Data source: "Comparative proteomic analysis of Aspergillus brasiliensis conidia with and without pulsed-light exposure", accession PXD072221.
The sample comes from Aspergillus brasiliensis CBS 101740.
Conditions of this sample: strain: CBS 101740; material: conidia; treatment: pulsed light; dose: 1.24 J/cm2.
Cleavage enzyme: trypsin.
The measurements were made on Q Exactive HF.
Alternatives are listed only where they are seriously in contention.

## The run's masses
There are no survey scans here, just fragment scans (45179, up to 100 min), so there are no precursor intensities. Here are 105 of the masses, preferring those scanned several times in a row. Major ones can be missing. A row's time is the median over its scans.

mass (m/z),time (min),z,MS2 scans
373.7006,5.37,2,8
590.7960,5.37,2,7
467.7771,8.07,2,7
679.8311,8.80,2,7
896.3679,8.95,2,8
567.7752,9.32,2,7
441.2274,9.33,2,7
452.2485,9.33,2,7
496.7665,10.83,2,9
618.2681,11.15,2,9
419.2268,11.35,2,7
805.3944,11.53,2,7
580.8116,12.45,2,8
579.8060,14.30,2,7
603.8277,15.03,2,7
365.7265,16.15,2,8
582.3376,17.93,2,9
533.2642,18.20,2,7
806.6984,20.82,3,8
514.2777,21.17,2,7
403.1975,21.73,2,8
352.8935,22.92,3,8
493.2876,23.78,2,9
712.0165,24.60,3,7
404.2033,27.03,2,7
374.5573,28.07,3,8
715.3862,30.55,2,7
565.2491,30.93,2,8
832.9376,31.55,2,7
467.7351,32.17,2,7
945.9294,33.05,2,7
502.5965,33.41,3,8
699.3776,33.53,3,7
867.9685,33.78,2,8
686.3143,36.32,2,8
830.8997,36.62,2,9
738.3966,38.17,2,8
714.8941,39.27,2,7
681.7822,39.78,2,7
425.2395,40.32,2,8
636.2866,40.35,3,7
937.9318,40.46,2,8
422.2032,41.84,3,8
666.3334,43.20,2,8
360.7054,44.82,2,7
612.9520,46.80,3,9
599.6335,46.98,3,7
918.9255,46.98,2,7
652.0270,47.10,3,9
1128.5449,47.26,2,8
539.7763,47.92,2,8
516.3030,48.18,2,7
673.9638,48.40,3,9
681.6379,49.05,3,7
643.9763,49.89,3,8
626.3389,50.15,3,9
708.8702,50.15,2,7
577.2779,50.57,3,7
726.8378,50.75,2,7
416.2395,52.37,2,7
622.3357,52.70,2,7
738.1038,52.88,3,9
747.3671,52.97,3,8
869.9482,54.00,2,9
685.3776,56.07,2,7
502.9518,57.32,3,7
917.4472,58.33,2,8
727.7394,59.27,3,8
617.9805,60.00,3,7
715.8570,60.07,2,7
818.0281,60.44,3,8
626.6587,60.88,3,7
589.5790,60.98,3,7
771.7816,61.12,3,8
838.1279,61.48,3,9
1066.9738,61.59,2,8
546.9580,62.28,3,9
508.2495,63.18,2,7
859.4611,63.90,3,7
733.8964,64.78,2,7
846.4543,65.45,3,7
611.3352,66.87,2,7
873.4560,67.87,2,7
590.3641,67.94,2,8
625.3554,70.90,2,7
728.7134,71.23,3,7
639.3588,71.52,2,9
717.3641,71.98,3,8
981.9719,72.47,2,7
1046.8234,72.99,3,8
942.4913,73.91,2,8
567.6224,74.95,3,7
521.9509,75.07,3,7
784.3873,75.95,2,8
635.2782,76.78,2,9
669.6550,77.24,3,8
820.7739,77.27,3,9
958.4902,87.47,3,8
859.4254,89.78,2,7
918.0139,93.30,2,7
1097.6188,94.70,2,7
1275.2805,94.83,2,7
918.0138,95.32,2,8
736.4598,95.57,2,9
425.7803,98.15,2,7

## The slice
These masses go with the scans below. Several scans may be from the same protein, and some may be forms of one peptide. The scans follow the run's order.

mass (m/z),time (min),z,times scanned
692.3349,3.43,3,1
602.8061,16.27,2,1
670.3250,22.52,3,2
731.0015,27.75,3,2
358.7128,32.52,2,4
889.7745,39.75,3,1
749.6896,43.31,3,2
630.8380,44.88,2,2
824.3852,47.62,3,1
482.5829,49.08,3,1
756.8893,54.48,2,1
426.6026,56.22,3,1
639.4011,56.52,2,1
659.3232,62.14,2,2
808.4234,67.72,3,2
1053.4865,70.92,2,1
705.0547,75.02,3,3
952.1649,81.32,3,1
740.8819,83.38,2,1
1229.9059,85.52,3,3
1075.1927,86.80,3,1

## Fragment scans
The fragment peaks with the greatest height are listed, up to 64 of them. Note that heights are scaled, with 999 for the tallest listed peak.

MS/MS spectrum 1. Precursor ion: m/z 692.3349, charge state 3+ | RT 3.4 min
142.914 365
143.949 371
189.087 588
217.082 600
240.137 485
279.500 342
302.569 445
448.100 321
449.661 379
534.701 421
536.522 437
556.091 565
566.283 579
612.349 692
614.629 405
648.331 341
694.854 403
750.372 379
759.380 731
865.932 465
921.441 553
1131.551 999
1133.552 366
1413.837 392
Peak annotations: a2 = 189.09; b2 = 217.08; y9^2 = 566.28; y5 = 648.33; y11^2 = 694.85; y12-H2O^2 = 750.37; y12^2 = 759.38; y14^2 = 865.93; y15-NH3^2 = 921.44; y9 = 1131.55
Possible identities:
#1 SEQNVEEKPEEKSEEKR (fairly high)
Source protein: BTB domain transcription factor (ASPBRDRAFT_178093, A0A1L9UKB6)

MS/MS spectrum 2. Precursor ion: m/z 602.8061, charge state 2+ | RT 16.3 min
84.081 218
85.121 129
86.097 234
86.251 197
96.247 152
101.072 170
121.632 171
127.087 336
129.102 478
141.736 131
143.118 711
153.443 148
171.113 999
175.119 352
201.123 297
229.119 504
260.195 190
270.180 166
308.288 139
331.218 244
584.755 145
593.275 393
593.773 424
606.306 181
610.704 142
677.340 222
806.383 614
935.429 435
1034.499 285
Peak annotations: immonium K-NH3 = 84.08; y1-H2O = 129.10; a2 = 143.12; b2 = 171.11; VE-CO internal = 201.12; VE internal = 229.12; b3 = 270.18; y6 = 606.31; y7 = 677.34; y8 = 806.38; y9 = 935.43; y10 = 1034.50
Possible identities:
#1 AVVEEAGSSVEK (fairly high)
Source protein: YjgF-like protein (ASPBRDRAFT_35041, A0A1L9U4K4)

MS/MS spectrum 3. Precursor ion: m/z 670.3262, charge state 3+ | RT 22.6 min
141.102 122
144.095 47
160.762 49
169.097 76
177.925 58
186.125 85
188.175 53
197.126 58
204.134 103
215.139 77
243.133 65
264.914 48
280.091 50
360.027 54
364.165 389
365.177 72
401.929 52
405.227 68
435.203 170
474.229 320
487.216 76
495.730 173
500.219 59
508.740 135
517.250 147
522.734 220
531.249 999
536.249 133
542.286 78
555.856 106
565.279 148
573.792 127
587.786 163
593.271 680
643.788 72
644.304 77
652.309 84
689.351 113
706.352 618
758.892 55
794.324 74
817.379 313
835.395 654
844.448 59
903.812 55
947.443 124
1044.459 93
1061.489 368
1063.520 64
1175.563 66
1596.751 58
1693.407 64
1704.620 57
Peak annotations: a2 = 141.10; b2 = 169.10; y2-H2O = 186.13; PV internal = 197.13; y2 = 204.13; IE-CO internal = 215.14; IE internal = 243.13; y3 = 364.17; b4 = 405.23; y4 = 435.20; b9^2 = 474.23; b10-NH3^2 = 522.73; b10^2 = 531.25; y5 = 536.25; b5 = 542.29; b11^2 = 587.79; y6 = 593.27; b12-NH3^2 = 643.79; b12^2 = 652.31; b6 = 689.35; y7 = 706.35; y8-H2O = 817.38; y8 = 835.40; b9 = 947.44; b10-NH3 = 1044.46; b10 = 1061.49
Possible identities:
#1 APVHHFSGNNIELGTAC(cam)GK (high)
Source protein: Ribosomal protein eL8/eL30/eS12/Gadd45 domain-containing protein (ASPBRDRAFT_186548, A0A1L9U6N6)

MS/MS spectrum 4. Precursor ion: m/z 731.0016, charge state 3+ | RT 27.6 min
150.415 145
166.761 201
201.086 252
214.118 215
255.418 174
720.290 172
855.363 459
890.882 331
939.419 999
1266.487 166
Peak annotations: b2 = 201.09; y15^2 = 855.36; y16^2 = 890.88; y17^2 = 939.42
Possible identities:
#1 (ac)-ASLPAGSC(cam)C(cam)YQGVKHEGEAK (low)
Source protein: Dienelactone hydrolase domain-containing protein (ASPBRDRAFT_26792, A0A1L9UXA9), if the peptide is right

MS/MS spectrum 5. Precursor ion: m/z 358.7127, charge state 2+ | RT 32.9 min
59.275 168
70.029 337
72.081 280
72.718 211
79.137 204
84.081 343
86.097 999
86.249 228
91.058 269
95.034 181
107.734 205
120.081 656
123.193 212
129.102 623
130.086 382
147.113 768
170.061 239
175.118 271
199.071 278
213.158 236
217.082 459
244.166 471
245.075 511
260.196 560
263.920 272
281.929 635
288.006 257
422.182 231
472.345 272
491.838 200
Peak annotations: none
Possible identities: unassigned

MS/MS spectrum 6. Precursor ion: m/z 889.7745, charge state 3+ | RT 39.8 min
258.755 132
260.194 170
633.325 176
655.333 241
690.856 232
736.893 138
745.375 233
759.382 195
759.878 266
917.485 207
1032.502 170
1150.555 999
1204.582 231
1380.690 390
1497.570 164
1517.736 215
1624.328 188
Peak annotations: y2 = 260.19; b12^2 = 655.33; b13^2 = 690.86; b14^2 = 759.38; b14^2 13C = 759.88; b8 = 917.49; y10 = 1150.56; b22^2 = 1204.58; b13 = 1380.69; b14 = 1517.74
Possible identities:
#1 HLRPGQIDAGYTAHPSFVDSEELK (low)
Source protein: Dienelactone hydrolase domain-containing protein (ASPBRDRAFT_26792, A0A1L9UXA9), if the peptide is right

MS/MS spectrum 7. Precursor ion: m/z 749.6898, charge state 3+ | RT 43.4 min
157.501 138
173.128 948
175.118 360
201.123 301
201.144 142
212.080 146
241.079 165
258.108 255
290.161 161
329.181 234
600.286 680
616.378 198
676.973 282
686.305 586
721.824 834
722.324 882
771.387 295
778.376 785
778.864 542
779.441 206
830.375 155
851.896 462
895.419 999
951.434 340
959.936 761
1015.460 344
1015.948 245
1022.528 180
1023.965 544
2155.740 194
Peak annotations: a2 = 173.13; y1 = 175.12; b2 = 201.12; QE internal = 258.11; b3 = 329.18; y10^2 = 600.29; y12^2 = 686.31; y13^2 = 721.82; y13^2 13C = 722.32; y14^2 = 778.38; y15^2 = 851.90; y16^2 = 895.42; y17-NH3^2 = 951.43; y17^2 = 959.94; y18-NH3^2 = 1015.46; y18^2 = 1023.97
Possible identities:
#1 SLQESFIAGDTYETSTRGER (fairly high)
Source protein: BTB domain transcription factor (ASPBRDRAFT_178093, A0A1L9UKB6)

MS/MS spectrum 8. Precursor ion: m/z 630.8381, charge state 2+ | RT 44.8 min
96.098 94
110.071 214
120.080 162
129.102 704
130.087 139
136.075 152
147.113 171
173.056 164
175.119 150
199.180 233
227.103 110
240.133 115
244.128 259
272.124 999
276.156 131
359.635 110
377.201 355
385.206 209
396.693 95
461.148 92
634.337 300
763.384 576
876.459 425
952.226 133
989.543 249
Peak annotations: none
Possible identities: none found

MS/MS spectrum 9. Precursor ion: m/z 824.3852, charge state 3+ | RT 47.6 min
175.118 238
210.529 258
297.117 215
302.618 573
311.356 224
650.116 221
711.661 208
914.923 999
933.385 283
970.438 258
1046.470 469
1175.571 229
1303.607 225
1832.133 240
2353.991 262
Peak annotations: y1 = 175.12; b3-NH3 = 297.12; y15^2 = 914.92; y7 = 933.39; y16-NH3^2 = 970.44; y8 = 1046.47; y10 = 1303.61
Possible identities:
#1 QANEAQPGEELEKLEQENEER picked at isotope +1 (fairly high)
Source protein: BTB domain transcription factor (ASPBRDRAFT_178093, A0A1L9UKB6)

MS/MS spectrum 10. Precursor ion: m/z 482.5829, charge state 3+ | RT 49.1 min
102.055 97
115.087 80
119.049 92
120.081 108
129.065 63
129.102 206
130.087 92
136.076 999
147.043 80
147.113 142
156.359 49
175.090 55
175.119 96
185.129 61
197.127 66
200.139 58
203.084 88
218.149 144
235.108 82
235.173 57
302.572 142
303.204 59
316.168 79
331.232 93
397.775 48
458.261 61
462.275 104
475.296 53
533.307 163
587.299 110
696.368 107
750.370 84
Peak annotations: immonium E = 102.06; y1-H2O = 129.10; y1-NH3 = 130.09; immonium Y = 136.08; y1 = 147.11; AM-CO internal = 175.09; LA internal = 185.13; y2-H2O = 200.14; AM internal = 203.08; y2 = 218.15; YA internal = 235.11; AML internal = 316.17; y3 = 331.23; b4 = 458.26; y4 = 462.28; y5 = 533.31; b5 = 587.30; y6 = 696.37; b6 = 750.37
Possible identities:
#1 KSELEYYAMLAK (high)
Source protein: Ribosomal protein eL8/eL30/eS12/Gadd45 domain-containing protein (ASPBRDRAFT_186548, A0A1L9U6N6)

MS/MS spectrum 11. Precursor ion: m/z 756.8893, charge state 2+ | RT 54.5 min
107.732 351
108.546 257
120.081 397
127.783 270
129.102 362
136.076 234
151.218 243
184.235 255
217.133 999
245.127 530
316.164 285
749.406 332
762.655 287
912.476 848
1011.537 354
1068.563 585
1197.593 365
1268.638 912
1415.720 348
Peak annotations: immonium F = 120.08; immonium Y = 136.08; a2 = 217.13; b2 = 245.13; b3 = 316.16; y7 = 749.41; y8 = 912.48; y9 = 1011.54; y10 = 1068.56; y11 = 1197.59; y12 = 1268.64; y13 = 1415.72
Possible identities:
#1 PFAEGVYAITSTTR (high)
Source protein: BTB domain transcription factor (ASPBRDRAFT_178093, A0A1L9UKB6)

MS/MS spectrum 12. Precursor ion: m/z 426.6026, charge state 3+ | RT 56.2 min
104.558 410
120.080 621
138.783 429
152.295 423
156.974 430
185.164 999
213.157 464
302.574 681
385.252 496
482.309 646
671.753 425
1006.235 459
Peak annotations: a2 = 185.16; b2 = 213.16; y3 = 385.25; y4 = 482.31
Possible identities:
#1 LVIIAANTPPLR (fairly high)
Source protein: Ribosomal protein eL8/eL30/eS12/Gadd45 domain-containing protein (ASPBRDRAFT_186548, A0A1L9U6N6)

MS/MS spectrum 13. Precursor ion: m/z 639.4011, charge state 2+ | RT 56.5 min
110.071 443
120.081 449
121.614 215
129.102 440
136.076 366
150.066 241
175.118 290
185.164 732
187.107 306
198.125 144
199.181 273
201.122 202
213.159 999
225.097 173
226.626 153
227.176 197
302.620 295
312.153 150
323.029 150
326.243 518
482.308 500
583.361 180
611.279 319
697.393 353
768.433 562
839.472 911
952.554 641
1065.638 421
Peak annotations: y1 = 175.12; a2 = 185.16; II-CO internal = 199.18; b2 = 213.16; II internal = 227.18; b3 = 326.24; y4 = 482.31; y5 = 583.36; y6 = 697.39; y7 = 768.43; y8 = 839.47; y9 = 952.55; y10 = 1065.64
Possible identities:
#1 LVIIAANTPPLR (high)
Source protein: Ribosomal protein eL8/eL30/eS12/Gadd45 domain-containing protein (ASPBRDRAFT_186548, A0A1L9U6N6)

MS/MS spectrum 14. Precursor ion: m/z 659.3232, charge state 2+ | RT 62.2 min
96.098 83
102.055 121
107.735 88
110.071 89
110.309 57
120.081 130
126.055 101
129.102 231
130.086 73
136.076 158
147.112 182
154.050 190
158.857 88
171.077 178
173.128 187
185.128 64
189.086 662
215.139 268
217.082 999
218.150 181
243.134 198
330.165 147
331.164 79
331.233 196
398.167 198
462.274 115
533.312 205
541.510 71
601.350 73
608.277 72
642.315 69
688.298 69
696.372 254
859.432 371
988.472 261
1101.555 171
Relative to scan 10, this peptide measures about 128.10 Da lighter. Recurring here: scan 10's y1, y2, y3, y4, y5 and y6. Shifted by that mass: scan 10's b4 to 330.17 (b3 here).
Peak annotations: immonium E = 102.06; y1-H2O = 129.10; y1-NH3 = 130.09; immonium Y = 136.08; y1 = 147.11; LA internal = 185.13; a2 = 189.09; EL-CO internal = 215.14; b2 = 217.08; y2 = 218.15; EL internal = 243.13; b3 = 330.17; y3 = 331.23; YYA internal = 398.17; y4 = 462.27; y5 = 533.31; y6 = 696.37; y7 = 859.43; y8 = 988.47; y9 = 1101.56
Possible identities:
#1 SELEYYAMLAK (high)
Source protein: Ribosomal protein eL8/eL30/eS12/Gadd45 domain-containing protein (ASPBRDRAFT_186548, A0A1L9U6N6)

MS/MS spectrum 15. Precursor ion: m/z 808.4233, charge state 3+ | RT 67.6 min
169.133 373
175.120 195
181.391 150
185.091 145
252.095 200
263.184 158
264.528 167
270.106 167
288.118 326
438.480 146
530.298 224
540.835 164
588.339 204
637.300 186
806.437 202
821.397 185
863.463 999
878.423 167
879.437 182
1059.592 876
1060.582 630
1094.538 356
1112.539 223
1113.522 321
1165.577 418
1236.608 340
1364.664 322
Peak annotations: b3-H2O = 270.11; b3 = 288.12; y10^2 = 530.30; y7 = 806.44; y8 = 863.46; y10 = 1059.59; b11 = 1094.54; b12 = 1165.58; b13 = 1236.61; b14 = 1364.66
Possible identities:
#1 (ac)-STGLDIVHTAGAAQPVGPYSQAIK (fairly high)
Source protein: YjgF-like protein (ASPBRDRAFT_35041, A0A1L9U4K4)

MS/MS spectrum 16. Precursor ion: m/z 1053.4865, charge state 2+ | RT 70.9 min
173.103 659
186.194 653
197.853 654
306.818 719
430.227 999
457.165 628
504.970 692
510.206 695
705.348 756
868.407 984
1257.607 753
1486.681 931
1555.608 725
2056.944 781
Peak annotations: y4 = 430.23; y7 = 705.35; y8 = 868.41; y11 = 1257.61; y13 = 1486.68
Possible identities:
#1 GSFSQLNDFEIYTSSPADK (fairly high)
Source protein: Dienelactone hydrolase domain-containing protein (ASPBRDRAFT_26792, A0A1L9UXA9)

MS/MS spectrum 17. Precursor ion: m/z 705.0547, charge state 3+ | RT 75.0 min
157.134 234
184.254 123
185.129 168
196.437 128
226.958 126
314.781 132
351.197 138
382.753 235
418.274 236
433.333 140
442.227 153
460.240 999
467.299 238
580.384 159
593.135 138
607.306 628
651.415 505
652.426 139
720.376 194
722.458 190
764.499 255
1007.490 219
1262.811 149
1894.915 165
Peak annotations: a2 = 157.13; b2 = 185.13; b8^2 = 382.75; b9^2 = 418.27; y4-H2O = 442.23; y4 = 460.24; b5 = 467.30; b6 = 580.38; y5 = 607.31; b7 = 651.42; b8 = 764.50; y9 = 1007.49
Possible identities:
#1 AIKGPLAIAAAETDAIFPSEK (fairly high)
Source protein: Dienelactone hydrolase domain-containing protein (ASPBRDRAFT_26792, A0A1L9UXA9)

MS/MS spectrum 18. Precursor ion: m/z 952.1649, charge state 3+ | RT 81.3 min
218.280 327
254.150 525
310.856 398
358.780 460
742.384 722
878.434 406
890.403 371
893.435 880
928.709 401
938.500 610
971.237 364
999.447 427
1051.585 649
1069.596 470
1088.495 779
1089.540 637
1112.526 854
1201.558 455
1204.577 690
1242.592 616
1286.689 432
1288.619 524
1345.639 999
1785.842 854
Peak annotations: b7 = 742.38; y16^2 = 893.44; b9-H2O = 938.50; b10-H2O = 1051.59; b10 = 1069.60; y9 = 1088.50; y11 = 1288.62; y12 = 1345.64
Possible identities:
#1 ASHLAYVLTIPETIGSIQEDFGLHSR (low)
Source protein: BTB domain transcription factor (ASPBRDRAFT_178093, A0A1L9UKB6), if the peptide is right

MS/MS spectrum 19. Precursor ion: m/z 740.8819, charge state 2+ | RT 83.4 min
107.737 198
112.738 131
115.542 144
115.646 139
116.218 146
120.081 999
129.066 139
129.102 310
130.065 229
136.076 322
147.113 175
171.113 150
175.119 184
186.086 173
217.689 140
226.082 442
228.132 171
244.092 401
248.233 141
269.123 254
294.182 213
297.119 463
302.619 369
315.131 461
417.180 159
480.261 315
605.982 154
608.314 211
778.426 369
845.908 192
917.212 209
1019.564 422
Peak annotations: immonium F = 120.08; y1-H2O = 129.10; y1 = 147.11; AV internal = 171.11; NA internal = 186.09; b2-H2O = 226.08; VQ internal = 228.13; b2 = 244.09; y2 = 294.18; b3-H2O = 297.12; b3 = 315.13; y3 = 480.26; y4 = 608.31; y6 = 778.43; y8 = 1019.56
Possible identities:
#1 ENAFLQAVQWFK (high)
Source protein: Dienelactone hydrolase domain-containing protein (ASPBRDRAFT_26792, A0A1L9UXA9)

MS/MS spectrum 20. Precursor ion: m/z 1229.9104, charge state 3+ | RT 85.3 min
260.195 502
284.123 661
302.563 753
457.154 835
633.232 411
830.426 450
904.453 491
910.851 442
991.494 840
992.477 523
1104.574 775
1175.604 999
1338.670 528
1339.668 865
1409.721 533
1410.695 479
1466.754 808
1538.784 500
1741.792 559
Peak annotations: none
Possible identities: unidentified

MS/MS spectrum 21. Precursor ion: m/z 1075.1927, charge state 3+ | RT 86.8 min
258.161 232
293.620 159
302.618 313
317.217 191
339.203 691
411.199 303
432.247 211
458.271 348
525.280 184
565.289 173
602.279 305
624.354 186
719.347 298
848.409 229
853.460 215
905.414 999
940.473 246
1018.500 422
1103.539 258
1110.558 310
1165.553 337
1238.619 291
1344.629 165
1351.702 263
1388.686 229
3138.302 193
Peak annotations: a2 = 258.16; y3 = 317.22; PLQ internal = 339.20; PNAQ internal = 411.20; y4 = 432.25; PEFID internal = 602.28; b5 = 624.35; y7 = 719.35; y8 = 848.41; y9 = 905.41; y10 = 1018.50; y11 = 1165.55; b11 = 1388.69
Possible identities:
#1 WVPLQPEFIDYPNAQFLM(ox)IGEATDDLGK (fairly high)
Source protein: BTB domain transcription factor (ASPBRDRAFT_178093, A0A1L9UKB6)

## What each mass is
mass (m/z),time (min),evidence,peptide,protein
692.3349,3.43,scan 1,SEQNVEEKPEEKSEEKR,BTB domain transcription factor (A0A1L9UKB6)
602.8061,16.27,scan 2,AVVEEAGSSVEK,YjgF-like protein (A0A1L9U4K4)
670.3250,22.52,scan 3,APVHHFSGNNIELGTAC(cam)GK,Ribosomal protein eL8/eL30/eS12/Gadd45 domain-containing protein (A0A1L9U6N6)
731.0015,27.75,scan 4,(ac)-ASLPAGSC(cam)C(cam)YQGVKHEGEAK (uncertain),"Dienelactone hydrolase domain-containing protein (A0A1L9UXA9), if the peptide is right"
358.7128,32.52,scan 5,unknown,-
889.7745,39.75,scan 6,HLRPGQIDAGYTAHPSFVDSEELK (uncertain),"Dienelactone hydrolase domain-containing protein (A0A1L9UXA9), if the peptide is right"
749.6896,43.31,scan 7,SLQESFIAGDTYETSTRGER,BTB domain transcription factor (A0A1L9UKB6)
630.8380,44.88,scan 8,unknown,-
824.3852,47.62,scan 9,QANEAQPGEELEKLEQENEER picked at isotope +1,BTB domain transcription factor (A0A1L9UKB6)
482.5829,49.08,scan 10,KSELEYYAMLAK,Ribosomal protein eL8/eL30/eS12/Gadd45 domain-containing protein (A0A1L9U6N6)
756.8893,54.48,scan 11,PFAEGVYAITSTTR,BTB domain transcription factor (A0A1L9UKB6)
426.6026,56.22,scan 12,LVIIAANTPPLR,Ribosomal protein eL8/eL30/eS12/Gadd45 domain-containing protein (A0A1L9U6N6)
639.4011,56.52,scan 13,LVIIAANTPPLR,Ribosomal protein eL8/eL30/eS12/Gadd45 domain-containing protein (A0A1L9U6N6)
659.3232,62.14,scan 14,SELEYYAMLAK,Ribosomal protein eL8/eL30/eS12/Gadd45 domain-containing protein (A0A1L9U6N6)
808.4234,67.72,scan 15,(ac)-STGLDIVHTAGAAQPVGPYSQAIK,YjgF-like protein (A0A1L9U4K4)
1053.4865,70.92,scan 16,GSFSQLNDFEIYTSSPADK,Dienelactone hydrolase domain-containing protein (A0A1L9UXA9)
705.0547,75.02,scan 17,AIKGPLAIAAAETDAIFPSEK,Dienelactone hydrolase domain-containing protein (A0A1L9UXA9)
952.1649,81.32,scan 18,ASHLAYVLTIPETIGSIQEDFGLHSR (uncertain),"BTB domain transcription factor (A0A1L9UKB6), if the peptide is right"
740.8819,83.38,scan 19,ENAFLQAVQWFK,Dienelactone hydrolase domain-containing protein (A0A1L9UXA9)
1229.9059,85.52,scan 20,unknown,-
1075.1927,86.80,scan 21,WVPLQPEFIDYPNAQFLM(ox)IGEATDDLGK,BTB domain transcription factor (A0A1L9UKB6)

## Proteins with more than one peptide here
- Scans 1, 7, 9, 11 and 21: 5 peptides of BTB domain transcription factor (ASPBRDRAFT_178093, A0A1L9UKB6). These scans cover residues 318-334, 457-476, 483-496, 561-588 and 598-618 of its 649 residues. Scan 18 may belong here too.
- Scans 2 and 15: 2 peptides of YjgF-like protein (ASPBRDRAFT_35041, A0A1L9U4K4). These scans cover residues 2-25 and 62-73 of its 126 residues.
- Scans 3, 10, 12, 13 and 14: 4 peptides of Ribosomal protein eL8/eL30/eS12/Gadd45 domain-containing protein (ASPBRDRAFT_186548, A0A1L9U6N6). These scans cover residues 43-85 of its 106 residues.
- Scans 16, 17 and 19: 3 peptides of Dienelactone hydrolase domain-containing protein (ASPBRDRAFT_26792, A0A1L9UXA9). These scans cover residues 22-40, 177-197 and 240-251 of its 254 residues. Scans 4 and 6 may belong here too.